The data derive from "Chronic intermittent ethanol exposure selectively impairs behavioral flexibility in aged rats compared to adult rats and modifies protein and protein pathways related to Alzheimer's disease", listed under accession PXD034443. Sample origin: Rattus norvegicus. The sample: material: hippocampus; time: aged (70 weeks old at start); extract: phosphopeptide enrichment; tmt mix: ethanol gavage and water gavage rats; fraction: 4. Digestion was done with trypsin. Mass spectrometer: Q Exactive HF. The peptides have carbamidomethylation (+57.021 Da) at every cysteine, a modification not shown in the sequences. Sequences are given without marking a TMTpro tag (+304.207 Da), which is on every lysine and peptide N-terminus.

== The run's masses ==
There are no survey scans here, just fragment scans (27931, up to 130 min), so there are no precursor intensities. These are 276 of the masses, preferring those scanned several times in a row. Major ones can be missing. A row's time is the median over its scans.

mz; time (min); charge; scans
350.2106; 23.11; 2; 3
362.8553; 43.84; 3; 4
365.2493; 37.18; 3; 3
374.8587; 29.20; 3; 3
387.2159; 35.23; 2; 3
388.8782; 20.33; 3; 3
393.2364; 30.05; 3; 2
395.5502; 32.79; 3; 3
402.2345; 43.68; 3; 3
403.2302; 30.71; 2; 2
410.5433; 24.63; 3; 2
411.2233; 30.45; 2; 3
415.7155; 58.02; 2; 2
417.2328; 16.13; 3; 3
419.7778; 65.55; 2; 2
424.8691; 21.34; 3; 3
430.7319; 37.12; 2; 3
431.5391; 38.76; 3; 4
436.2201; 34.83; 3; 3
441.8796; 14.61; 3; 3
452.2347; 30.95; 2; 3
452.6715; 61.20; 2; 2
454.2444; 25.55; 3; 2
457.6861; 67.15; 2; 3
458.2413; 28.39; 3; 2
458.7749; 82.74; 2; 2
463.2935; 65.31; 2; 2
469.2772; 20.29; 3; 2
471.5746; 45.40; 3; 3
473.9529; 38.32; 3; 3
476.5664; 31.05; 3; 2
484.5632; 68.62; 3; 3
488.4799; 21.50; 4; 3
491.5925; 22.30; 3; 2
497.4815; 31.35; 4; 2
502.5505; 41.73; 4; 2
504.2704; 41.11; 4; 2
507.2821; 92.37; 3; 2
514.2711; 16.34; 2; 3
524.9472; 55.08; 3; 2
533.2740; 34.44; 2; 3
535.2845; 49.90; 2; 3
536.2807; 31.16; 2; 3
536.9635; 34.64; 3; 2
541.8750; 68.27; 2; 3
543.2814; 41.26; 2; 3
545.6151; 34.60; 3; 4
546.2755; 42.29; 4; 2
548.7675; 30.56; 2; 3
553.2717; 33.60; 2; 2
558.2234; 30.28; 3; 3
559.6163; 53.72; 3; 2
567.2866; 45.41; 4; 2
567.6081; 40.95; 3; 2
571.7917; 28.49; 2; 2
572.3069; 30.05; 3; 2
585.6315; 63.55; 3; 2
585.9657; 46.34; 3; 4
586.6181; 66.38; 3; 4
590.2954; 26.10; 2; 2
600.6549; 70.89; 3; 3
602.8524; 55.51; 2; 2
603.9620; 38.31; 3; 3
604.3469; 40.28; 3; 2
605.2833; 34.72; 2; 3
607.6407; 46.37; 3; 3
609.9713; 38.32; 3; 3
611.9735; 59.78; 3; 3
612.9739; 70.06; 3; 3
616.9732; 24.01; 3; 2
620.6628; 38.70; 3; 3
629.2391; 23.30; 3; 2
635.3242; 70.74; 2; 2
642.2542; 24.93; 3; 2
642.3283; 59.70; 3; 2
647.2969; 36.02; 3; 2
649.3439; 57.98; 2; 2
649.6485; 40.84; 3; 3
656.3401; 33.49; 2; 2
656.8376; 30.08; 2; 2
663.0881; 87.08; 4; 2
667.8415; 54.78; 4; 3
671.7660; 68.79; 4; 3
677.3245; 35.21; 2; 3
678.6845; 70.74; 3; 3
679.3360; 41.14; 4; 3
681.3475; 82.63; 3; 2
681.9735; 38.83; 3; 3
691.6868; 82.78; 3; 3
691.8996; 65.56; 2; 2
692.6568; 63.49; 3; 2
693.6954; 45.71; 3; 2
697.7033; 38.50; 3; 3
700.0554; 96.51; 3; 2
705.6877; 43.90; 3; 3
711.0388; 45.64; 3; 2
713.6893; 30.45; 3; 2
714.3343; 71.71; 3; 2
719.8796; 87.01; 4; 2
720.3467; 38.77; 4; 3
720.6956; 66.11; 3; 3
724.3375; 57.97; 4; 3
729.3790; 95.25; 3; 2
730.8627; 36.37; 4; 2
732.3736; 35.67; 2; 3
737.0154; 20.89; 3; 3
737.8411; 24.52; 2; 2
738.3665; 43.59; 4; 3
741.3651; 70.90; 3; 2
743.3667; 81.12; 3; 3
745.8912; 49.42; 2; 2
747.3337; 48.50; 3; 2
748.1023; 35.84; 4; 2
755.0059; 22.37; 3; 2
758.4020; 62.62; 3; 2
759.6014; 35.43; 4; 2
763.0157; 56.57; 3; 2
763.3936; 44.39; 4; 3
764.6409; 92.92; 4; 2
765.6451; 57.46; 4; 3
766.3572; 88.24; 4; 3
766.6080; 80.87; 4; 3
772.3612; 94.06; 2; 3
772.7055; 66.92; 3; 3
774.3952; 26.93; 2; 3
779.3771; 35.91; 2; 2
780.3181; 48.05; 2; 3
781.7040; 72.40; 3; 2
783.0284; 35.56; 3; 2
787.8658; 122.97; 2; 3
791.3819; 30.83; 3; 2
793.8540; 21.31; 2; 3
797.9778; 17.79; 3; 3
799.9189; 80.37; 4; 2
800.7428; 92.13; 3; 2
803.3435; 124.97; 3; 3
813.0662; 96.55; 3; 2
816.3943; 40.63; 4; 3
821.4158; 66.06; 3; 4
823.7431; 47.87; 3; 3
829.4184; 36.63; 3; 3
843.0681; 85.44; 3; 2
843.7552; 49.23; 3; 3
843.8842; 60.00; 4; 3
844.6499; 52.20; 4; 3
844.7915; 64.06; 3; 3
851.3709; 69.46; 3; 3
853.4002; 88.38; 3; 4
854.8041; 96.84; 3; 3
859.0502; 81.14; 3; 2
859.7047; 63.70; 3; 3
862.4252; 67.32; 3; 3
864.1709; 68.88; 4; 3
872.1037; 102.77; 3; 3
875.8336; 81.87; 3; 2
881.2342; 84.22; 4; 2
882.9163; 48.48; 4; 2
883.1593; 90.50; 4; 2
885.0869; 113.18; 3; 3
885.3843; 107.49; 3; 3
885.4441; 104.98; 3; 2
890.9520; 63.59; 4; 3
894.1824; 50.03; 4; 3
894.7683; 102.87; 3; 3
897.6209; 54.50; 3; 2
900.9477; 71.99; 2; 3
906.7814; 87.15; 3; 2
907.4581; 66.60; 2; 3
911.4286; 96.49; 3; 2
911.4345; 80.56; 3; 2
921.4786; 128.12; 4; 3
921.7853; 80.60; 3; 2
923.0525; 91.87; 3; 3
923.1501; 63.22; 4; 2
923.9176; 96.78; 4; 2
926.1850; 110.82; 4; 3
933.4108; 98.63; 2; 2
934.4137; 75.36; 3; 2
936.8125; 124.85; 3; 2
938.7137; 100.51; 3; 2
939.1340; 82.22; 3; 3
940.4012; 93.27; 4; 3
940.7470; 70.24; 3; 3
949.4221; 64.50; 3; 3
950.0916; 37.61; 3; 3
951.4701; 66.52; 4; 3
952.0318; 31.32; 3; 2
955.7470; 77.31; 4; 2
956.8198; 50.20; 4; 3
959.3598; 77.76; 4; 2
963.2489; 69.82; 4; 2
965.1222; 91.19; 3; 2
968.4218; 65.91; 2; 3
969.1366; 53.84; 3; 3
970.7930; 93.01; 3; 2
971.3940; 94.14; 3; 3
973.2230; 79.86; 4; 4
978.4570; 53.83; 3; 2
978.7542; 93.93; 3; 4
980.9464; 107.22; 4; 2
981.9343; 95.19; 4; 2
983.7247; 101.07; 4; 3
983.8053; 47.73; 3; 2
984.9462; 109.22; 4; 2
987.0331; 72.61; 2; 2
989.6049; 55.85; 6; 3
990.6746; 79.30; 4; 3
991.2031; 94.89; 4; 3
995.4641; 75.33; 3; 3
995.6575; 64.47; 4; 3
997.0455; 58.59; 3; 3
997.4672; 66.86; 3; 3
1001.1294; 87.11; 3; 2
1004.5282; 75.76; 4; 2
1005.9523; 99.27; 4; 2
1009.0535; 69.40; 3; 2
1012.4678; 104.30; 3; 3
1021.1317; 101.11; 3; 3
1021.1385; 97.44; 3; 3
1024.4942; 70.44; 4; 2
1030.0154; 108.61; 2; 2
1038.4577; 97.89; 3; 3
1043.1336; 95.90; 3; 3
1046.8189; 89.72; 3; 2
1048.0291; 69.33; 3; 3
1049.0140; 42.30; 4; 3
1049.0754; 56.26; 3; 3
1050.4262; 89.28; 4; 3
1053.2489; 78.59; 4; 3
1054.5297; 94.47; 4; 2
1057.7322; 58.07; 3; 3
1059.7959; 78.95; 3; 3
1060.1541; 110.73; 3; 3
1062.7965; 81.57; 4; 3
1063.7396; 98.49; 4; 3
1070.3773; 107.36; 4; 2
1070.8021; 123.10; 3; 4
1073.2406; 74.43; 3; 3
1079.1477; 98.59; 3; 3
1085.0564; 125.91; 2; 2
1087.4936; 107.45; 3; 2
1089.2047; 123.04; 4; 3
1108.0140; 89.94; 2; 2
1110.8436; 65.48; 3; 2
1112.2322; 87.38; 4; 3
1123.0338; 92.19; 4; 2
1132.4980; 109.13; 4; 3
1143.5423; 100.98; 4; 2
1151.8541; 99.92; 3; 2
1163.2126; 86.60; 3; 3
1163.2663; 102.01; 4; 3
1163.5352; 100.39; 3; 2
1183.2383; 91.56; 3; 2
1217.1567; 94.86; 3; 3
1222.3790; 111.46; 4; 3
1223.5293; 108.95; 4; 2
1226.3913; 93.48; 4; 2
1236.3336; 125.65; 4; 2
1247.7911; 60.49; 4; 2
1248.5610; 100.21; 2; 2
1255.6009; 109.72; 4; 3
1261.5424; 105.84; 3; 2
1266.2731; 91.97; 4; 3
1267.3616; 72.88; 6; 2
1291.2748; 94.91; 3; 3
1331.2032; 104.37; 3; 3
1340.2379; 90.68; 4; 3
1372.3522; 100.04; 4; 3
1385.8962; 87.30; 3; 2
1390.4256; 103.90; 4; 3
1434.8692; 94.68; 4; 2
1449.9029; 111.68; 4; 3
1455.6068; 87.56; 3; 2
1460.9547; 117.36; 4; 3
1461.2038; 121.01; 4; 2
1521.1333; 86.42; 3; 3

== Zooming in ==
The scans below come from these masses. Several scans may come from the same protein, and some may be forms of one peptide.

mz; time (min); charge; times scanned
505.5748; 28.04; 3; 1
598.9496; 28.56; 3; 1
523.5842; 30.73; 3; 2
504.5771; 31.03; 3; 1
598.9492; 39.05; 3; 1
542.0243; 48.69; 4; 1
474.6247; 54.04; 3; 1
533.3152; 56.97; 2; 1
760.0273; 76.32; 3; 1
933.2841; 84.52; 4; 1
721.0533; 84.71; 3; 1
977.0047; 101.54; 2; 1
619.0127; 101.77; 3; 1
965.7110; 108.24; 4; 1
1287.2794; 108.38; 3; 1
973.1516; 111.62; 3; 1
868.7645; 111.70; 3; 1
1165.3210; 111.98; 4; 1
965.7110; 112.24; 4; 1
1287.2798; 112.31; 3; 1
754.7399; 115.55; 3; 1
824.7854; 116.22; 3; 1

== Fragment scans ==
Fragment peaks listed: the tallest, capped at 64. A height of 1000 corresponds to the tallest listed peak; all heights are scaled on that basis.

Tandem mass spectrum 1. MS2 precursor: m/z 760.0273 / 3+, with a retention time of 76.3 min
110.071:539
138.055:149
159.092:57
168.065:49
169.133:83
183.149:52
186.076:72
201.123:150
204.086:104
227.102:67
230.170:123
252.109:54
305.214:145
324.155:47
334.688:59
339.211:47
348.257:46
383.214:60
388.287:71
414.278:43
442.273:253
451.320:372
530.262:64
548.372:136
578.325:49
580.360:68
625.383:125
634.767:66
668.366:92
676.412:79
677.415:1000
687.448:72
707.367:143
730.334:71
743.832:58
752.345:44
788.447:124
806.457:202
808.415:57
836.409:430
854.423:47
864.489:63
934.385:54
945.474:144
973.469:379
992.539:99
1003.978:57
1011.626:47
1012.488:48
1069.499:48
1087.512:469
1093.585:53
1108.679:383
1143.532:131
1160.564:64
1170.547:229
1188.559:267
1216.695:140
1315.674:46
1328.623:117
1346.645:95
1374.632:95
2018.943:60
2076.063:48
Interpretation: GFS[+79.9663]EEHNTWEPEK
Confidence: confident
Close rivals: none in contention
Assigned peaks: 677.415 = y3, 110.071 = immonium H, 1087.512 = b7-H3PO4, 836.409 = b5-H3PO4, 973.469 = b6-H3PO4, 451.320 = y1, 1188.559 = b8-H3PO4, 806.457 = y4, 305.214 = intact tag, 707.367 = b4-H3PO4, 788.447 = y4-H2O, 992.539 = y5, 1374.632 = b9-H3PO4, 580.360 = y2, 227.102 = int(EP), 634.767 = b8-H2O++, 159.092 = immonium W, 252.109 = int(HN), 934.385 = b5, 1093.585 = y6, 578.325 = b3-H3PO4, 339.211 = y3++, 752.345 = b10-H3PO4++

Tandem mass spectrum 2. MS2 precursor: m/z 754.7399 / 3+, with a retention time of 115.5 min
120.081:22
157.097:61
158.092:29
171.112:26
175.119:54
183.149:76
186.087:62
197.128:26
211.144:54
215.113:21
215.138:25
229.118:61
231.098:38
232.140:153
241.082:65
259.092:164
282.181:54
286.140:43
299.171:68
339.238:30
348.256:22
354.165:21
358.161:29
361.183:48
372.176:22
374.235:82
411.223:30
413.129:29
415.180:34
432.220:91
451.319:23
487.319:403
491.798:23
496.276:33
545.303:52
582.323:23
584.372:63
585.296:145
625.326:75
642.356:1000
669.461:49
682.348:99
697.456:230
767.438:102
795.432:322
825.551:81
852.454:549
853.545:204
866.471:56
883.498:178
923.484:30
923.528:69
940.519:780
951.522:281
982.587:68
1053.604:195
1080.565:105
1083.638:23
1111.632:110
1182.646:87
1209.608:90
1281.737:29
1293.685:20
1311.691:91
Interpretation: S[+79.9663]LPLGVEELGQLPLAEGR
Confidence: confident
Close rivals: none in contention
Assigned peaks: 642.356 = y6, 940.519 = y9, 852.454 = b5, 487.319 = b2-H3PO4, 795.432 = b4, 951.522 = b6, 697.456 = b4-H3PO4, 853.545 = b6-H3PO4, 1053.604 = y10, 883.498 = y8, 259.092 = int(EE), 232.140 = y2, 585.296 = b2, 1111.632 = b8-H3PO4, 1080.565 = b7, 767.438 = a4, 682.348 = b3, 432.220 = y4, 1311.691 = y12, 1209.608 = b8, 1182.646 = y11, 183.149 = int(LP-CO), 625.326 = y6-NH3, 923.528 = a6, 299.171 = int(LGQ), 982.587 = b7-H3PO4, 241.082 = int(EE-H2O), 584.372 = b3-H3PO4, 186.087 = int(GQ), 157.097 = int(GV), 229.118 = int(VE), 866.471 = y8-NH3, 282.181 = int(PLA), 211.144 = int(LP), 175.119 = y1, 545.303 = y5, 361.183 = y3, 286.140 = int(GVE), 231.098 = int(EE-CO), 415.180 = int(GVEE), 496.276 = int(PLGVE), 411.223 = int(PLAE), 1281.737 = b10-H3PO4, 358.161 = int(VEE), 158.092 = y1-NH3, 171.112 = int(LG), 372.176 = int(EEL), 354.165 = int(EEL-H2O), 215.113 = y2-NH3, 1293.685 = y12-H2O

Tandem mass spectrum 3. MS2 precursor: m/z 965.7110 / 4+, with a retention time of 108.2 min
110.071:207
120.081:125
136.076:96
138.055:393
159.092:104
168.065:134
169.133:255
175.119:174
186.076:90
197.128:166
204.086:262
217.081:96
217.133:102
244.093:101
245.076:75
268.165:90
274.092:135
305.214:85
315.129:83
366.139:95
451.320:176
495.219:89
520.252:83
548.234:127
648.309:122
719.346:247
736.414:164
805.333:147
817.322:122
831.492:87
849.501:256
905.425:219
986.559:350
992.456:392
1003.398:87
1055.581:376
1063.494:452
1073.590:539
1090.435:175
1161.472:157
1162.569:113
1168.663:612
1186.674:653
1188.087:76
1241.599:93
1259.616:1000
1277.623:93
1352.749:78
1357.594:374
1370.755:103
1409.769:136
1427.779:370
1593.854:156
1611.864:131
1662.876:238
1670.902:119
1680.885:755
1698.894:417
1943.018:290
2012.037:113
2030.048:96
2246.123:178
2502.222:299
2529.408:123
Interpretation: GSSLSIHSLPSGPSSPFSTDEQPVASWAQS[+79.9663]FER
Confidence: confident
Close rivals: none in contention
Assigned peaks: 1259.616 = y11-H3PO4, 1680.885 = b15-H2O, 1186.674 = b9, 1168.663 = b9-H2O, 1073.590 = b8, 1063.494 = y9-H3PO4, 1698.894 = b15, 992.456 = y8-H3PO4, 1055.581 = b8-H2O, 1357.594 = y11, 1427.779 = b12, 986.559 = b7, 1943.018 = b17, 849.501 = b6, 169.133 = int(PV-CO), 719.346 = y6-H3PO4, 905.425 = y7-H3PO4, 110.071 = immonium H, 2246.123 = b20, 1090.435 = y8, 175.119 = y1, 197.128 = int(PV), 736.414 = b5, 1161.472 = y9, 1593.854 = b14-H2O, 1409.769 = b12-H2O, 1611.864 = b14, 548.234 = int(PFSTD), 120.081 = immonium F, 817.322 = y6, 648.309 = y5-H3PO4, 1670.902 = a15, 2012.037 = b18-H2O, 1162.569 = y10-H3PO4, 159.092 = immonium W, 1370.755 = b11, 217.081 = int(TD), 2030.048 = b18, 268.165 = int(PVA), 1003.398 = y7, 831.492 = b6-H2O, 305.214 = intact tag, 520.252 = y4-H3PO4, 1352.749 = b11-H2O, 1188.087 = b21++, 245.076 = int(DE)

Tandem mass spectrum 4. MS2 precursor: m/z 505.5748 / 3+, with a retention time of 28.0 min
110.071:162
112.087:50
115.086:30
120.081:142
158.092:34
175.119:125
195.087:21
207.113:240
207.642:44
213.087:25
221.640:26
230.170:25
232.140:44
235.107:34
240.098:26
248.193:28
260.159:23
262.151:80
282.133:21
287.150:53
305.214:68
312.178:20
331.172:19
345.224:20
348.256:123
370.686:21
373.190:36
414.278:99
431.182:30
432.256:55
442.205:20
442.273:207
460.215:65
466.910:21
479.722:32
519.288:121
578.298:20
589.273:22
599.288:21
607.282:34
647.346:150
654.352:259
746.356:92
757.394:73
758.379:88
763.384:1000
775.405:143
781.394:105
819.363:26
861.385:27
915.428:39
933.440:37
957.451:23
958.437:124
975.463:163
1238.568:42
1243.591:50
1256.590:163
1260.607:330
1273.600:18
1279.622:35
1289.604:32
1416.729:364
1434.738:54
Interpretation: HPDFRES[+79.9663]SR
Confidence: likely
Close rivals: none in contention
Assigned peaks: 763.384 = y6-H3PO4, 654.352 = b3, 442.273 = b1, 975.463 = y8-H3PO4, 110.071 = immonium H, 120.081 = immonium F, 175.119 = y1, 414.278 = a1, 262.151 = y2, 305.214 = intact tag, 460.215 = y4-H3PO4, 112.087 = immonium R-NH3, 158.092 = y1-NH3, 431.182 = y6++, 221.640 = b1++, 213.087 = int(PD), 578.298 = b7-H3PO4++, 331.172 = y3-H3PO4

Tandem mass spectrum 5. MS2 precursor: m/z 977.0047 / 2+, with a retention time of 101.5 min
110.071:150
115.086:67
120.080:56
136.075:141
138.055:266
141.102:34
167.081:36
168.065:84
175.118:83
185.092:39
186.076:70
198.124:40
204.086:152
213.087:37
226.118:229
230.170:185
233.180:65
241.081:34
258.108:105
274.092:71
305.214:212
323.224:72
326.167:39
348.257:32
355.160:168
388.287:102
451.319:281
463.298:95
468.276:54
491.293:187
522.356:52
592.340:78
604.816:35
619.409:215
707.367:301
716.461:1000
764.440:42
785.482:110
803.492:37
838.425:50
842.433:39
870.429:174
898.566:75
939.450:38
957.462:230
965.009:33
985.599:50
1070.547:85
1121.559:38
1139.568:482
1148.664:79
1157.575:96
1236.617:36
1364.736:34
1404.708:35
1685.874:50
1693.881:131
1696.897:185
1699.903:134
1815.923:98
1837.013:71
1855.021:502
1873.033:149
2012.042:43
Interpretation: WTDYSLS[+79.9663]PPAK
Confidence: confident
Close rivals: none in contention
Assigned peaks: 716.461 = y4, 1139.568 = b7-H3PO4, 707.367 = b3, 451.319 = y1, 957.462 = b5, 619.409 = y3, 305.214 = intact tag, 491.293 = b1, 870.429 = b4, 136.075 = immonium Y, 785.482 = y5-H3PO4, 463.298 = a1, 1070.547 = b6, 1148.664 = y8-H3PO4, 592.340 = b2, 898.566 = y6-H3PO4, 522.356 = y2, 985.599 = y7-H3PO4, 842.433 = a4, 939.450 = b5-H2O, 1236.617 = b8-H3PO4, 1404.708 = b10-H3PO4, 1364.736 = y10-H3PO4

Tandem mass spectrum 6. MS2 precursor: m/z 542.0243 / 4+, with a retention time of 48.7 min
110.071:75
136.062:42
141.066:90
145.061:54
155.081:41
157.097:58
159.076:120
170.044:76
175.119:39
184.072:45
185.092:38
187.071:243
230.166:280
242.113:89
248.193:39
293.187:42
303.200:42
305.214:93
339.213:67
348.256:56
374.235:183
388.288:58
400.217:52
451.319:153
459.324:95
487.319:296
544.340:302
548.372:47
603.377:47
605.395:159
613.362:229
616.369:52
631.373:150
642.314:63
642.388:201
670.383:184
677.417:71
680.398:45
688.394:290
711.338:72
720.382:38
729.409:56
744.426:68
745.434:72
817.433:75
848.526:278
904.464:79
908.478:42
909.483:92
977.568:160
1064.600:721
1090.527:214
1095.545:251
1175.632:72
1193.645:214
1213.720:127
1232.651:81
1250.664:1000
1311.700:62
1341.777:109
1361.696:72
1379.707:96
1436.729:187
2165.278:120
Interpretation: S[+79.9663]LGSGEGESESRPGK
Confidence: confident
Close rivals: none in contention
Assigned peaks: 1250.664 = y9, 1064.600 = y7, 544.340 = b3-H3PO4, 487.319 = b2-H3PO4, 688.394 = b5-H3PO4, 848.526 = y5, 187.071 = int(GE), 1193.645 = y8, 1090.527 = b9-H3PO4, 1436.729 = y11, 977.568 = y6, 605.395 = y3, 451.319 = y1, 631.373 = b4-H3PO4, 159.076 = int(GE-CO), 1379.707 = y10, 305.214 = intact tag, 1232.651 = y9-H2O, 817.433 = b6-H3PO4, 711.338 = b4-H2O, 1175.632 = y8-H2O, 1361.696 = y10-H2O, 642.314 = b3, 145.061 = int(GS), 303.200 = y3++, 155.081 = int(PG)

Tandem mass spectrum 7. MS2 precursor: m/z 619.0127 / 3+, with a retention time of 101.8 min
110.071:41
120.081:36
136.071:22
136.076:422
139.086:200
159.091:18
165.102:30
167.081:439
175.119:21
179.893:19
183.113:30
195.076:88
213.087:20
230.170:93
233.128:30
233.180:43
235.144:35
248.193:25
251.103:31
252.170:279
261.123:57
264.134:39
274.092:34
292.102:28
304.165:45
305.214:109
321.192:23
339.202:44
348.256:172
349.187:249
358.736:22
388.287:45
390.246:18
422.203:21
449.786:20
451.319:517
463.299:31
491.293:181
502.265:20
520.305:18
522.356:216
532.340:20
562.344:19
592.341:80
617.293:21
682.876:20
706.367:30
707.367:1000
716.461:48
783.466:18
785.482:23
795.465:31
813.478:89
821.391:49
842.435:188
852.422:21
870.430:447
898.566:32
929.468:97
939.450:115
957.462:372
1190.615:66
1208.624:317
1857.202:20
Relative to scan 5, this peptide measures about 97.98 Da lighter. The peaks in common include scan 5's b1, b2, b3, b4, b5, y1, y2 and y4.
Interpretation: WTDYSLS[-18.0106]PPAK
Confidence: probable
Close rivals: none in contention
Assigned peaks: 707.367 = b3, 451.319 = y1, 870.430 = b4, 167.081 = int(S[-18.0106]P), 136.076 = immonium Y, 957.462 = b5, 522.356 = y2, 139.086 = int(S[-18.0106]P-CO), 842.435 = a4, 491.293 = b1, 939.450 = b5-H2O, 305.214 = intact tag, 929.468 = a5, 592.341 = b2, 716.461 = y4, 264.134 = int(S[-18.0106]PP), 898.566 = y6, 463.299 = a1, 251.103 = int(YS), 183.113 = int(LS[-18.0106]), 165.102 = int(LS[-18.0106]-H2O), 785.482 = y5, 358.736 = y4++, 852.422 = b4-H2O, 449.786 = y6++, 682.876 = y10++, 159.091 = immonium W

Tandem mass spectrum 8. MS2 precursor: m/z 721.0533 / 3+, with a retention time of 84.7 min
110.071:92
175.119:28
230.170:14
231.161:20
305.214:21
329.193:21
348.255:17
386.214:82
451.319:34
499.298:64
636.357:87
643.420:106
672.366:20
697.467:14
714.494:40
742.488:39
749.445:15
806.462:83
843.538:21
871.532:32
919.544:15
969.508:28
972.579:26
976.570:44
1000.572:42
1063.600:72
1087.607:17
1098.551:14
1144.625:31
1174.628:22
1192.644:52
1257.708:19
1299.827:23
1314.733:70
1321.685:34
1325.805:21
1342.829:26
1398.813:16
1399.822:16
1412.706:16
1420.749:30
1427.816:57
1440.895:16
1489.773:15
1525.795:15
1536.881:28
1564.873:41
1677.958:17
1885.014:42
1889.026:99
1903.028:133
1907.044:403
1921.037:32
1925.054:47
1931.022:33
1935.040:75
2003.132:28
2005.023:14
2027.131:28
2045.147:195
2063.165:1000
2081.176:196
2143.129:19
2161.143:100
Interpretation: RLS[+79.9663]VEESGLGLHLGPGR
Confidence: confident
Close rivals: none in contention
Assigned peaks: 643.420 = b3-H3PO4, 2161.143 = precursor, 110.071 = immonium H, 636.357 = y6, 806.462 = y8, 386.214 = y4, 1063.600 = y11, 1314.733 = b10-H3PO4, 499.298 = y5, 1427.816 = b11-H3PO4, 1192.644 = y12, 976.570 = y10, 1000.572 = b6-H3PO4, 1564.873 = b12-H3PO4, 742.488 = b4-H3PO4, 1321.685 = y13, 871.532 = b5-H3PO4, 1144.625 = b8-H3PO4, 1420.749 = y14, 969.508 = b5, 175.119 = y1, 1174.628 = y12-H2O, 329.193 = y3, 305.214 = intact tag, 231.161 = b1++, 1257.708 = b9-H3PO4, 1677.958 = b13-H3PO4, 1087.607 = b7-H3PO4, 1412.706 = b10, 749.445 = y7, 919.544 = y9, 1525.795 = b11, 1489.773 = y15-H3PO4, 1098.551 = b6

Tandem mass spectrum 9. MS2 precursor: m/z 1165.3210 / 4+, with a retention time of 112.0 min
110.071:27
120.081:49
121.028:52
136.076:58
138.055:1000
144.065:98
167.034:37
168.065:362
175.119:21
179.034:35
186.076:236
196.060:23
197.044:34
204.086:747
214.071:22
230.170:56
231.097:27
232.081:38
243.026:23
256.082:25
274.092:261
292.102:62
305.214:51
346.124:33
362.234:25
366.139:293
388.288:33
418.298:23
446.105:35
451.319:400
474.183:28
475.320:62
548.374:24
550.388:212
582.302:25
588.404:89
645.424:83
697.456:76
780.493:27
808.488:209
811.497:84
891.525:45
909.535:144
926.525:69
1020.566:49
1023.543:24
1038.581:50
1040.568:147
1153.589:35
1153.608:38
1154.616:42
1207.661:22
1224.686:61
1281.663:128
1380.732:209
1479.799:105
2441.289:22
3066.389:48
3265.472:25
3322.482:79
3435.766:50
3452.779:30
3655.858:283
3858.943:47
Interpretation: GILGYTEDQVVSCDFNSNSHSSTFDAGAGIALNDNFVK
Confidence: probable
Close rivals: none in contention
Assigned peaks: 451.319 = y1, 550.388 = y2, 1380.732 = b10, 808.488 = b5, 1040.568 = y6, 909.535 = b6, 1281.663 = b9, 1479.799 = b11, 588.404 = b3, 811.497 = y4, 645.424 = b4, 697.456 = y3, 926.525 = y5, 475.320 = b2, 1224.686 = y8, 136.076 = immonium Y, 305.214 = intact tag, 1038.581 = b7, 120.081 = immonium F, 1020.566 = b7-H2O, 891.525 = b6-H2O, 1154.616 = b8 13C, 1153.608 = b8, 346.124 = int(TED), 474.183 = int(TEDQ), 110.071 = immonium H, 780.493 = a5, 362.234 = b1, 1023.543 = y6-NH3, 1207.661 = y8-NH3

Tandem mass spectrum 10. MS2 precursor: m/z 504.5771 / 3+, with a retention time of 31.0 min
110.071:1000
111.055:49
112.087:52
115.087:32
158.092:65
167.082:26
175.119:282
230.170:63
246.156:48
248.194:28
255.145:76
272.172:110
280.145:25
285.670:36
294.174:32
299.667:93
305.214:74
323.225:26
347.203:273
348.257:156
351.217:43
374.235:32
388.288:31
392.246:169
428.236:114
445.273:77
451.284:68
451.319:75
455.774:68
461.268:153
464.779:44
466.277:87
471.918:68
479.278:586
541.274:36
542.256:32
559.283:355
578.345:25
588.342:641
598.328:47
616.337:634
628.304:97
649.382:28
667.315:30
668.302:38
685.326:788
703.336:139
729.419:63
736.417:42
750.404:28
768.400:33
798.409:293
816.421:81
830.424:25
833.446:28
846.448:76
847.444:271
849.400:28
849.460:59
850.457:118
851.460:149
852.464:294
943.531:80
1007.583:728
Interpretation: SSHLGS[+79.9663]PDTAR
Confidence: confident
Close rivals: none in contention
Assigned peaks: 110.071 = immonium H, 685.326 = y7-H3PO4, 588.342 = a3, 616.337 = b3, 479.278 = b2, 559.283 = y5, 798.409 = y8-H3PO4, 175.119 = y1, 347.203 = y3, 392.246 = b1, 461.268 = b2-H2O, 428.236 = b6-H3PO4++, 628.304 = y6-H3PO4, 299.667 = b3-H2O++, 305.214 = intact tag, 471.918 = precursor-H3PO4+++, 451.284 = a2, 158.092 = y1-NH3, 729.419 = b4, 112.087 = immonium R-NH3, 246.156 = y2, 598.328 = b3-H2O, 541.274 = y5-H2O, 542.256 = y5-NH3, 280.145 = y5++

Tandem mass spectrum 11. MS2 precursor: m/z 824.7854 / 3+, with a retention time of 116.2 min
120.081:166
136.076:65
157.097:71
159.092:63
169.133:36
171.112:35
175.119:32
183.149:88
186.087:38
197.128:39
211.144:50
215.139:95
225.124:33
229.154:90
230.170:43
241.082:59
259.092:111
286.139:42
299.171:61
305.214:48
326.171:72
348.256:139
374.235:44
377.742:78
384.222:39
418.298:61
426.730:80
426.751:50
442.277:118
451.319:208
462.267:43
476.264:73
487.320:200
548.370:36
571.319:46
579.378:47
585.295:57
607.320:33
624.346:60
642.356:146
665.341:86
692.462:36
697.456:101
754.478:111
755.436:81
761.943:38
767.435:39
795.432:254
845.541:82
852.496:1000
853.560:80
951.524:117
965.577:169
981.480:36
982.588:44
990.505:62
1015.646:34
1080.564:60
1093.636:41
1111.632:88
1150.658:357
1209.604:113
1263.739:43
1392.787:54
Compared with scan 2, the neutral mass is about 210.14 Da heavier. Recurring here: scan 2's b2, b4, b6, b7 and b8. Moved by the same mass: scan 2's y2 to 442.277 (y4 here), y3 to 571.319 (y5 here), y4 to 642.356 (y6 here), y5 to 755.436 (y7 here), y6 to 852.496 (y8 here).
Interpretation: S[+79.9663]LPLGVEELGQLPLAEGRPL
Confidence: confident
Close rivals: none in contention
Assigned peaks: 852.496 = y8, 1150.658 = y11, 795.432 = b4, 487.320 = b2-H3PO4, 965.577 = y9, 642.356 = y6, 442.277 = y4, 951.524 = b6, 1209.604 = b8, 754.478 = b5-H3PO4, 259.092 = int(EE), 697.456 = b4-H3PO4, 229.154 = y2, 1111.632 = b8-H3PO4, 755.436 = y7, 157.097 = int(GV), 299.171 = int(LGQ), 624.346 = y6-H2O, 1080.564 = b7, 241.082 = int(EE-H2O), 585.295 = b2, 1392.787 = y13, 426.751 = y8++, 211.144 = y2-H2O, 305.214 = intact tag, 571.319 = y5, 982.588 = b7-H3PO4, 1263.739 = y12, 286.139 = int(GVE), 1093.636 = y10, 767.435 = a4, 186.087 = int(GQ), 171.112 = int(LG)

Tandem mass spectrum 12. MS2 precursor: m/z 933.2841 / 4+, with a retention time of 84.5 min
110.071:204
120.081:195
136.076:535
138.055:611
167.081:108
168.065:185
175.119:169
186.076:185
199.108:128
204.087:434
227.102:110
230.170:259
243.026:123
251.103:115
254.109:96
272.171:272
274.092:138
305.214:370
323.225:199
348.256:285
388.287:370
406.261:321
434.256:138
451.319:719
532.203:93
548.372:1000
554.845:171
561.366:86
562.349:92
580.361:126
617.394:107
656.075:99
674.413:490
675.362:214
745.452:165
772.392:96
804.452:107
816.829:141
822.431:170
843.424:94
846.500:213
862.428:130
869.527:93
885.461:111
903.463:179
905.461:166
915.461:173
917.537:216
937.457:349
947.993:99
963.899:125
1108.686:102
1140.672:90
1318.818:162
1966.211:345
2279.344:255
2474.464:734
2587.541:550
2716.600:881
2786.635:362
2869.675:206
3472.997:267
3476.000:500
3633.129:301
Interpretation: ELEKPIQSKPQSPVIQATAGS[+79.9663]PK
Confidence: confident
Close rivals: none in contention
Assigned peaks: 548.372 = y2, 2474.464 = b14, 451.319 = y1, 2587.541 = b15, 674.413 = y4-H3PO4, 305.214 = intact tag, 2786.635 = b17, 1966.211 = b9, 406.261 = a1, 917.537 = y7-H3PO4, 846.500 = y6-H3PO4, 2869.675 = b18-H2O, 554.845 = b4++, 745.452 = y5-H3PO4, 1318.818 = b6, 434.256 = b1, 617.394 = y3-H3PO4, 1108.686 = b4, 656.075 = b9+++, 772.392 = y4, 843.424 = y5

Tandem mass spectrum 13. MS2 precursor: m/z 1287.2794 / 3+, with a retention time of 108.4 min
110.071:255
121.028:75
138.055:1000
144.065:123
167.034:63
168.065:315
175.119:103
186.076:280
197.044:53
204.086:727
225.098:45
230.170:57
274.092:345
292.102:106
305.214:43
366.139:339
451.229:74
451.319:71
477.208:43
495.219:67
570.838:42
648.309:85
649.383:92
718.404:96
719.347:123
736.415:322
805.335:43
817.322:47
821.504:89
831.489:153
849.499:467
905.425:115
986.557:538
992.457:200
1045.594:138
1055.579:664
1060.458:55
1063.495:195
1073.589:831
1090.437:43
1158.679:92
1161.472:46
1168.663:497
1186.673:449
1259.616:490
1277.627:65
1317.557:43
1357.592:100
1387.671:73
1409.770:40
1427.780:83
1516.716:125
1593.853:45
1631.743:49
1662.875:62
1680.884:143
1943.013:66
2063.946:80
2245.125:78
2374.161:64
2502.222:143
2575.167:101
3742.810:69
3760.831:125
Same neutral mass as scan 3, at another charge and at about the same time. The peaks in common include scan 3's b9, b12, b17, y1, y6, y8, y9 and y11.
Interpretation: GSSLSIHSLPSGPSSPFSTDEQPVASWAQS[+79.9663]FER
Confidence: confident
Close rivals: none in contention
Assigned peaks: 1073.589 = b8, 1055.579 = b8-H2O, 986.557 = b7, 1168.663 = b9-H2O, 1259.616 = y11-H3PO4, 849.499 = b6, 1186.673 = b9, 736.415 = b5, 110.071 = immonium H, 992.457 = y8-H3PO4, 1063.495 = y9-H3PO4, 831.489 = b6-H2O, 1680.884 = b15-H2O, 1045.594 = a8, 1516.716 = y13-H3PO4, 719.347 = y6-H3PO4, 905.425 = y7-H3PO4, 175.119 = y1, 1357.592 = y11, 718.404 = b5-H2O, 649.383 = b4, 1158.679 = a9, 821.504 = a6, 648.309 = y5-H3PO4, 1427.780 = b12, 2063.946 = y18-H3PO4, 451.229 = y3, 1387.671 = y12-H3PO4, 1943.013 = b17, 1631.743 = y14-H3PO4, 817.322 = y6, 1161.472 = y9, 225.098 = int(HS), 1593.853 = b14-H2O, 1090.437 = y8, 305.214 = intact tag, 1409.770 = b12-H2O

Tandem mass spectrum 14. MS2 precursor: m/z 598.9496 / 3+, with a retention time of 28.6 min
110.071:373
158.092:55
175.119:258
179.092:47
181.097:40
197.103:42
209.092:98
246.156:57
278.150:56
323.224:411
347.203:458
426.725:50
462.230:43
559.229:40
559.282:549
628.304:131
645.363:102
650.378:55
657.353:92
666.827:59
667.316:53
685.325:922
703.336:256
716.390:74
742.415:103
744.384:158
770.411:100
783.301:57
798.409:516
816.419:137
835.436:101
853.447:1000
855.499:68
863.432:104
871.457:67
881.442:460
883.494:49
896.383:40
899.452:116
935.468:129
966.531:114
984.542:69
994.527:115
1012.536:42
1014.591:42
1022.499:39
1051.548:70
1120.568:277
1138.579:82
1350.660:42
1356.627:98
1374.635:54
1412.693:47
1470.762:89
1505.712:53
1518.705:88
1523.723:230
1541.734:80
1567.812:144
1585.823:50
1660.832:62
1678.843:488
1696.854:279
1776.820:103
Relative to scan 10, the neutral mass is about 283.12 Da heavier. Recurring here: that scan's y1, y2, y3 and y5. Shifted by that mass: that scan's b3 to 899.452 (b6 here), b4 to 1012.536 (b7 here).
Interpretation: EPGSSHLGS[+79.9663]PDTAR
Confidence: confident
Close rivals: none in contention
Assigned peaks: 685.325 = y7-H3PO4, 559.282 = y5, 798.409 = y8-H3PO4, 881.442 = b6-H2O, 347.203 = y3, 110.071 = immonium H, 175.119 = y1, 744.384 = b5-H2O, 628.304 = y6-H3PO4, 935.468 = y9-H3PO4, 899.452 = b6, 994.527 = b7-H2O, 657.353 = b4-H2O, 1138.579 = b9-H3PO4, 1051.548 = b8-H2O, 984.542 = a7, 871.457 = a6, 783.301 = y7, 246.156 = y2, 158.092 = y1-NH3, 462.230 = y4, 1012.536 = b7, 1350.660 = b11-H3PO4, 896.383 = y8, 1022.499 = y10-H3PO4

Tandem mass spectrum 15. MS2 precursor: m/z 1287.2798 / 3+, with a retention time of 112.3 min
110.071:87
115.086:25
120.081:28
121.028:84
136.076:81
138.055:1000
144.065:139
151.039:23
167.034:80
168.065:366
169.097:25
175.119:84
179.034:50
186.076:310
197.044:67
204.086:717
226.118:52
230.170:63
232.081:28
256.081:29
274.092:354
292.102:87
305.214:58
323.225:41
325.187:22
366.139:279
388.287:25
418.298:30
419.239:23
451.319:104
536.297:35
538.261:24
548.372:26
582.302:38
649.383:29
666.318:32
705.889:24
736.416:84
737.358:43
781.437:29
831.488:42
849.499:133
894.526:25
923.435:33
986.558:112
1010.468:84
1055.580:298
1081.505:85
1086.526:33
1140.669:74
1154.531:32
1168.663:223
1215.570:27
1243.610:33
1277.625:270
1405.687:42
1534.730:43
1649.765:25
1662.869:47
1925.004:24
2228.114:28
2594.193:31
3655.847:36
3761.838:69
Same precursor as scan 13, but 4 min later. A modification may sit on another residue here, which would move the fragments between the two sites. Recurring here: scan 13's b4, b5, b6, b7 and y1.
Interpretation: GSSLSIHS[+79.9663]LPSGPSSPFSTDEQPVASWAQSFER
Confidence: likely
Close rivals: GSSLSIHSLPSGPSS[+79.9663]PFSTDEQPVASWAQSFER [unlikely]
Same sequence; the site is what is uncertain.
Assigned peaks (first sequence): 1055.580 = b8-H3PO4, 1277.625 = y11, 1168.663 = b9-H3PO4, 849.499 = b6, 986.558 = b7, 110.071 = immonium H, 1081.505 = y9, 1010.468 = y8, 175.119 = y1, 736.416 = b5, 305.214 = intact tag, 226.118 = y3++, 1534.730 = y13, 737.358 = y6, 1405.687 = y12, 831.488 = b6-H2O, 536.297 = b3, 923.435 = y7, 666.318 = y5, 2594.193 = y24, 649.383 = b4, 120.081 = immonium F, 2228.114 = b20-H3PO4, 1649.765 = y14, 1925.004 = b17-H3PO4, 538.261 = y4, 325.187 = int(QPV)

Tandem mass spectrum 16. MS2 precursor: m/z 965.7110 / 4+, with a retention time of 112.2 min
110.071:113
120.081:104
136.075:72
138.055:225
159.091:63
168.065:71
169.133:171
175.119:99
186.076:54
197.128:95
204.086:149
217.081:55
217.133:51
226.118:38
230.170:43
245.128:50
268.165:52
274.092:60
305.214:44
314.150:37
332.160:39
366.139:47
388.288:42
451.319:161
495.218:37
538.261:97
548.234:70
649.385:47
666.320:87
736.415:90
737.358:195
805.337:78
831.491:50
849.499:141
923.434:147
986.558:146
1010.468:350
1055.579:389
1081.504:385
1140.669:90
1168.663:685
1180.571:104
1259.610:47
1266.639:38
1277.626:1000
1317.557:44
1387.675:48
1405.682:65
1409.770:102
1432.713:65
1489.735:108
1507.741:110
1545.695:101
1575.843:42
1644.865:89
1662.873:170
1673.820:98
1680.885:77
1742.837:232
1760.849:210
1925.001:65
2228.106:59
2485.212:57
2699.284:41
The same precursor as scan 3, but 4 min later. A modification may sit on another residue here, which would move the fragments between the two sites. The peaks in common include that scan's b5, b6, b7 and y1.
Interpretation: GSSLSIHS[+79.9663]LPSGPSSPFSTDEQPVASWAQSFER
Confidence: confident
Close rivals: none in contention
Assigned peaks: 1277.626 = y11, 1168.663 = b9-H3PO4, 1055.579 = b8-H3PO4, 1081.504 = y9, 1010.468 = y8, 1760.849 = b15-H2O, 737.358 = y6, 169.133 = int(PV-CO), 923.434 = y7, 986.558 = b7, 849.499 = b6, 110.071 = immonium H, 1507.741 = b12, 1489.735 = b12-H2O, 120.081 = immonium F, 1180.571 = y10, 1409.770 = b12-H3PO4, 175.119 = y1, 1673.820 = b14-H2O, 538.261 = y4, 197.128 = int(PV), 736.415 = b5, 666.320 = y5, 1680.885 = b15-H3PO4, 548.234 = int(PFSTD), 1432.713 = b11-H2O, 1925.001 = b17-H3PO4, 1405.682 = y12, 159.091 = immonium W, 2228.106 = b20-H3PO4, 2485.212 = b22-H3PO4, 217.081 = int(TD), 268.165 = int(PVA), 217.133 = int(PF-CO), 245.128 = int(PF), 831.491 = b6-H2O, 1387.675 = y12-H2O, 1259.610 = y11-H2O, 649.385 = b4, 305.214 = intact tag, 332.160 = int(SPF), 1266.639 = b9, 226.118 = y3++, 314.150 = int(SPF-H2O)

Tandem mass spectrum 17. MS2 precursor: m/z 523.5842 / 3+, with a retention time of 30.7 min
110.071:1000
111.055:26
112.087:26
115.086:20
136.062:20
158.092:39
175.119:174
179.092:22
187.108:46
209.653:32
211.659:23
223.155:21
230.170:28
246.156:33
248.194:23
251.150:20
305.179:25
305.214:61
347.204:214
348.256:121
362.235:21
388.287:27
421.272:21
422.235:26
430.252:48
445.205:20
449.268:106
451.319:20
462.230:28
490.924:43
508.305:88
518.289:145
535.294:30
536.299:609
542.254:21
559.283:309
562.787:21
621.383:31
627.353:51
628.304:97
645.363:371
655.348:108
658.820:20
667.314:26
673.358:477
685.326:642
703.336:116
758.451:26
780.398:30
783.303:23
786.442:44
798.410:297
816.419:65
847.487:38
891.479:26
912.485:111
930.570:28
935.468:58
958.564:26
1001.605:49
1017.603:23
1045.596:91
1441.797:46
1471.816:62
Relative to scan 10, this peptide measures about 57.02 Da heavier. The peaks in common include that scan's y1, y2, y3 and y5. Shifted by that mass: scan 10's b1 to 449.268 (b2 here), b2 to 536.299 (b3 here), b3 to 673.358 (b4 here), b4 to 786.442 (b5 here).
Interpretation: GSSHLGS[+79.9663]PDTAR
Confidence: confident
Close rivals: none in contention
Assigned peaks: 110.071 = immonium H, 685.326 = y7-H3PO4, 536.299 = b3, 673.358 = b4, 645.363 = a4, 559.283 = y5, 798.410 = y8-H3PO4, 347.204 = y3, 175.119 = y1, 518.289 = b3-H2O, 912.485 = b7-H3PO4, 655.348 = b4-H2O, 449.268 = b2, 628.304 = y6-H3PO4, 508.305 = a3, 305.214 = intact tag, 935.468 = y9-H3PO4, 786.442 = b5, 490.924 = precursor-H3PO4+++, 158.092 = y1-NH3, 246.156 = y2, 462.230 = y4, 112.087 = immonium R-NH3, 758.451 = a5, 422.235 = b6++, 783.303 = y7, 421.272 = a2, 542.254 = y5-NH3, 362.235 = b1, 562.787 = b9-H3PO4++, 223.155 = int(HL-CO), 445.205 = y4-NH3, 251.150 = int(HL)

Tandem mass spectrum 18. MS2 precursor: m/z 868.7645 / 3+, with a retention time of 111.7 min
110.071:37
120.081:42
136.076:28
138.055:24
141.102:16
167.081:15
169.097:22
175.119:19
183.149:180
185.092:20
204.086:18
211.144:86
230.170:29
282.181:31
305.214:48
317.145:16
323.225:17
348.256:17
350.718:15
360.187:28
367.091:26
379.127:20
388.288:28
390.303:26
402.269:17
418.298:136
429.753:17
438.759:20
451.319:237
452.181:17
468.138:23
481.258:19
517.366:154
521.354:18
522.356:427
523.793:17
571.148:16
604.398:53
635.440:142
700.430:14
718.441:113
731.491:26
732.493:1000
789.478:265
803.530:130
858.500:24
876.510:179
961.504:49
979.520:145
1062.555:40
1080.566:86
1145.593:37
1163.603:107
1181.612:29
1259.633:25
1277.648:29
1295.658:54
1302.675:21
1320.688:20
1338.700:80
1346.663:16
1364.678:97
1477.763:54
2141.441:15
Interpretation: IVSNASCT[+79.9663]T[+79.9663]NCLALLAK
Confidence: probable
Close rivals: none in contention
Assigned peaks: 522.356 = y2, 789.478 = b5, 451.319 = y1, 876.510 = b6, 517.366 = b2, 635.440 = y3, 418.298 = b1, 718.441 = b4, 604.398 = b3, 305.214 = intact tag, 390.303 = a1, 731.491 = y4-NH3, 858.500 = b6-H2O, 700.430 = b4-H2O

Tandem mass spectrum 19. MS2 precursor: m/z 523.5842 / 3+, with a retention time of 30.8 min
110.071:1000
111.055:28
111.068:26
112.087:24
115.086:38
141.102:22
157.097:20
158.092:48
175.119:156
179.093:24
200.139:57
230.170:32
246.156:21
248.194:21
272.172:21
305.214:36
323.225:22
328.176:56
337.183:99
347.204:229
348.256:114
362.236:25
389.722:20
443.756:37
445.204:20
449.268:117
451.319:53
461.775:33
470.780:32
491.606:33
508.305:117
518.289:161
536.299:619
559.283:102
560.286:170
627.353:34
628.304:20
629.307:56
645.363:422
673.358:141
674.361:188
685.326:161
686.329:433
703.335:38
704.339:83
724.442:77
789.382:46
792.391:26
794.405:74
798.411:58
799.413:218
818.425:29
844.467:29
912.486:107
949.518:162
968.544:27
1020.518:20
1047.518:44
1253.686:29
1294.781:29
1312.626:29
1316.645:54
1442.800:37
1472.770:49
The same precursor as scan 17 and at about the same time. Recurring here: scan 17's b1, b2, b3, b4, y1, y2, y3 and y5.
Interpretation: GSSHLGS[+79.9663]PDTAR
Confidence: confident
Close rivals: none in contention
Assigned peaks: 110.071 = immonium H, 536.299 = b3, 645.363 = a4, 347.204 = y3, 518.289 = b3-H2O, 685.326 = y7-H3PO4, 175.119 = y1, 673.358 = b4, 449.268 = b2, 508.305 = a3, 912.486 = b7-H3PO4, 559.283 = y5, 337.183 = b4++, 798.411 = y8-H3PO4, 328.176 = b4-H2O++, 158.092 = y1-NH3, 305.214 = intact tag, 362.236 = b1, 112.087 = immonium R-NH3, 246.156 = y2, 445.204 = y4-NH3, 628.304 = y6-H3PO4

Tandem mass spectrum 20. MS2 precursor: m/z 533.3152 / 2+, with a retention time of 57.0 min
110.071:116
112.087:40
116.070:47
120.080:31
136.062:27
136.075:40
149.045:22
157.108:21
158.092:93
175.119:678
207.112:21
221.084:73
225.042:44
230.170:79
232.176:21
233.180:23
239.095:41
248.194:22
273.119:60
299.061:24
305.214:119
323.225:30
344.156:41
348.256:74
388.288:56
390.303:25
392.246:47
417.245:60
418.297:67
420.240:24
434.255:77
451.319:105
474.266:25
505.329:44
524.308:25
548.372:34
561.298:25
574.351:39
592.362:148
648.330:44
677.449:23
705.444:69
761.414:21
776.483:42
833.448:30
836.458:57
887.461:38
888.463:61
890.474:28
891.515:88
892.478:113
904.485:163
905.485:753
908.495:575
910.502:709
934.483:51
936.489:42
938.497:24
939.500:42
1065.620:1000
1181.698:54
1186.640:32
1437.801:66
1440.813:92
Interpretation: LSSIADR
Confidence: confident
Close rivals: none in contention
Assigned peaks: 1065.620 = precursor, 175.119 = y1, 592.362 = b3, 305.214 = intact tag, 158.092 = y1-NH3, 891.515 = b6, 705.444 = b4, 418.297 = b1, 273.119 = y2-NH3, 648.330 = y6, 505.329 = b2, 776.483 = b5, 344.156 = y3-NH3, 112.087 = immonium R-NH3, 574.351 = b3-H2O, 474.266 = y4, 390.303 = a1, 524.308 = precursor-H2O++, 561.298 = y5, 677.449 = a4, 157.108 = y1-H2O

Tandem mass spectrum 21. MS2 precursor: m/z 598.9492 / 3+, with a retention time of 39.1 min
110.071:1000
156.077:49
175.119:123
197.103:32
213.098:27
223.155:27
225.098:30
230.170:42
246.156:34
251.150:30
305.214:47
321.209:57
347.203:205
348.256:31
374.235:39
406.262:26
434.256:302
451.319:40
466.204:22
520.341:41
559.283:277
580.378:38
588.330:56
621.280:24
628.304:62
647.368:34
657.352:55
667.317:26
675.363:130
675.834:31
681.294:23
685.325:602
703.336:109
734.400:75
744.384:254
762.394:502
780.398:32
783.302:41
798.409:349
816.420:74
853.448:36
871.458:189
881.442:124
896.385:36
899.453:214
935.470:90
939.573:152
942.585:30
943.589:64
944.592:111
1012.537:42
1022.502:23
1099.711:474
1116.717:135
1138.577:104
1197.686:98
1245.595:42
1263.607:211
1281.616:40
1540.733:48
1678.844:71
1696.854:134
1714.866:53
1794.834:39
Same precursor as scan 14, but 10 min later. Shared peaks include scan 14's b6, b7, y1, y2, y3, y5, y7 and y8.
Interpretation: EPGSSHLGS[+79.9663]PDTAR
Confidence: confident
Close rivals: none in contention
Assigned peaks: 110.071 = immonium H, 685.325 = y7-H3PO4, 762.394 = b5, 798.409 = y8-H3PO4, 434.256 = b1, 559.283 = y5, 744.384 = b5-H2O, 899.453 = b6, 1263.607 = y13-H3PO4, 347.203 = y3, 871.458 = a6, 675.363 = b4, 881.442 = b6-H2O, 175.119 = y1, 1138.577 = b9-H3PO4, 935.470 = y9-H3PO4, 734.400 = a5, 628.304 = y6-H3PO4, 588.330 = b3, 657.352 = b4-H2O, 305.214 = intact tag, 1012.537 = b7, 783.302 = y7, 1794.834 = precursor, 896.385 = y8, 647.368 = a4, 246.156 = y2, 197.103 = int(SH-CO), 675.834 = b11-H3PO4++, 251.150 = int(HL), 225.098 = int(SH), 223.155 = int(HL-CO), 406.262 = a1, 1022.502 = y10-H3PO4, 681.294 = y13++, 466.204 = int(PGSSH)

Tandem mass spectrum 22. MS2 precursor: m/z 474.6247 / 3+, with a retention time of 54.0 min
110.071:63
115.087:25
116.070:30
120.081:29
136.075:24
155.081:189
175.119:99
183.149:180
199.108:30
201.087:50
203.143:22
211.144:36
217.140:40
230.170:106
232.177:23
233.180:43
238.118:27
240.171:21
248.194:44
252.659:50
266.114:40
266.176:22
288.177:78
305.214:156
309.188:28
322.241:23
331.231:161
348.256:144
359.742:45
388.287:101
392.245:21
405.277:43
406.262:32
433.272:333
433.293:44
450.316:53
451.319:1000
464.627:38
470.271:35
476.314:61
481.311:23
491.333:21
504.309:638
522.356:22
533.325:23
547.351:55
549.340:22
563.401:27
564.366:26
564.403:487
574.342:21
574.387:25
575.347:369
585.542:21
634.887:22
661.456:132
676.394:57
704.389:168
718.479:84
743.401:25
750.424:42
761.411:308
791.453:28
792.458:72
Interpretation: QAAEGPLK
Confidence: confident
Close rivals: none in contention
Assigned peaks: 451.319 = y1, 504.309 = b2, 564.403 = y2, 575.347 = b3, 433.272 = b1, 761.411 = b5, 155.081 = int(GP), 183.149 = int(PL-CO), 704.389 = b4, 331.231 = y3++, 305.214 = intact tag, 661.456 = y3, 718.479 = y4, 476.314 = a2, 676.394 = a4, 547.351 = a3, 201.087 = int(AE), 359.742 = y4++, 405.277 = a1, 211.144 = int(PL), 743.401 = b5-H2O

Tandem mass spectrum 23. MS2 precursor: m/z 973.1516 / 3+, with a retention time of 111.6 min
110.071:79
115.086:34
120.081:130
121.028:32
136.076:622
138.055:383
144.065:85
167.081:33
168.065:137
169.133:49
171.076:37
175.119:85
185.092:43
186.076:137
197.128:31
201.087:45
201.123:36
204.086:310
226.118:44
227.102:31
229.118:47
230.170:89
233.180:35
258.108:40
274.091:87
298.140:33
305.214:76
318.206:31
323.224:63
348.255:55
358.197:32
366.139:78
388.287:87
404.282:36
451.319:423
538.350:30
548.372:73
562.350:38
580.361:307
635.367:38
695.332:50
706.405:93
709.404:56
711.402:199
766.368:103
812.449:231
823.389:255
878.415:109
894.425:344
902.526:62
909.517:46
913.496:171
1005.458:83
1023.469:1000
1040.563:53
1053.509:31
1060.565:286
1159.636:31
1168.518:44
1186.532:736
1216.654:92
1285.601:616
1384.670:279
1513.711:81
Interpretation: WGDAGAEYVMESTGVFTTMEK
Confidence: probable
Close rivals: none in contention
Assigned peaks: 136.076 = immonium Y, 451.319 = y1, 580.361 = y2, 1060.565 = y6, 812.449 = y4, 711.402 = y3, 913.496 = y5, 120.081 = immonium F, 1216.654 = y8, 305.214 = intact tag, 258.108 = int(GAE), 562.350 = y2-H2O, 1159.636 = y7

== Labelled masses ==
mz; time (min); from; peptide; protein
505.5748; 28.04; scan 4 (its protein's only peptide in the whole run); HPDFRES[+79.9663]SR (uncertain); Stxbp1, if the peptide is right (rests on one peptide)
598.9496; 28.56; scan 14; EPGSSHLGS[+79.9663]PDTAR; Rgs14
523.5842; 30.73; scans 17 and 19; GSSHLGS[+79.9663]PDTAR; Rgs14
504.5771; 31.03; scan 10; SSHLGS[+79.9663]PDTAR; Rgs14
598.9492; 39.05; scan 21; EPGSSHLGS[+79.9663]PDTAR; Rgs14
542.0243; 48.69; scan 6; S[+79.9663]LGSGEGESESRPGK; Rgs14
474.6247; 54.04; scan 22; QAAEGPLK; Gapdh
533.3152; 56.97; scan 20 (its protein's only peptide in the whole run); LSSIADR; Samm50 (rests on one peptide)
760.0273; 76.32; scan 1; GFS[+79.9663]EEHNTWEPEK; Cbx5
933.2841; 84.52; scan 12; ELEKPIQSKPQSPVIQATAGS[+79.9663]PK; Arfgef2
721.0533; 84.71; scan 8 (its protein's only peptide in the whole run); RLS[+79.9663]VEESGLGLHLGPGR; Sosondowah ankyrin repeat domain family member A (A0A8I6A207) (rests on one peptide)
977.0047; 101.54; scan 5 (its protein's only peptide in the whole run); WTDYSLS[+79.9663]PPAK; Arhgef11 (rests on one peptide)
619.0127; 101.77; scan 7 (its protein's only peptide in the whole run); WTDYSLS[-18.0106]PPAK; Arhgef11 (rests on one peptide)
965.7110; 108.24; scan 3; GSSLSIHSLPSGPSSPFSTDEQPVASWAQS[+79.9663]FER; Rgs14
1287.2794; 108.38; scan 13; GSSLSIHSLPSGPSSPFSTDEQPVASWAQS[+79.9663]FER; Rgs14
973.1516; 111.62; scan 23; WGDAGAEYVMESTGVFTTMEK; a variant or close relative of Gapdh
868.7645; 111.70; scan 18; IVSNASCT[+79.9663]T[+79.9663]NCLALLAK; a variant or close relative of Gapdh
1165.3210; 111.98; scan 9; GILGYTEDQVVSCDFNSNSHSSTFDAGAGIALNDNFVK; Gapdh
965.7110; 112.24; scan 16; GSSLSIHS[+79.9663]LPSGPSSPFSTDEQPVASWAQSFER; Rgs14
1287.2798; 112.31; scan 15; GSSLSIHS[+79.9663]LPSGPSSPFSTDEQPVASWAQSFER (site uncertain); Rgs14
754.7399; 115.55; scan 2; S[+79.9663]LPLGVEELGQLPLAEGR; Rgs14
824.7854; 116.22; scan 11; S[+79.9663]LPLGVEELGQLPLAEGRPL; Rgs14

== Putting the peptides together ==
- Scans 2, 3, 6, 10, 11, 13, 14, 15, 16, 17, 19 and 21: 7 peptides of Regulator of G-protein signaling 14 (Rgs14, O08773). These scans cover residues 38-70, 195-208, 218-237 and 286-300 of its 544 residues.
- Scans 9, 18, 22 and 23: 4 peptides of Glyceraldehyde-3-phosphate dehydrogenase (Gapdh, P04797) or of its close relatives.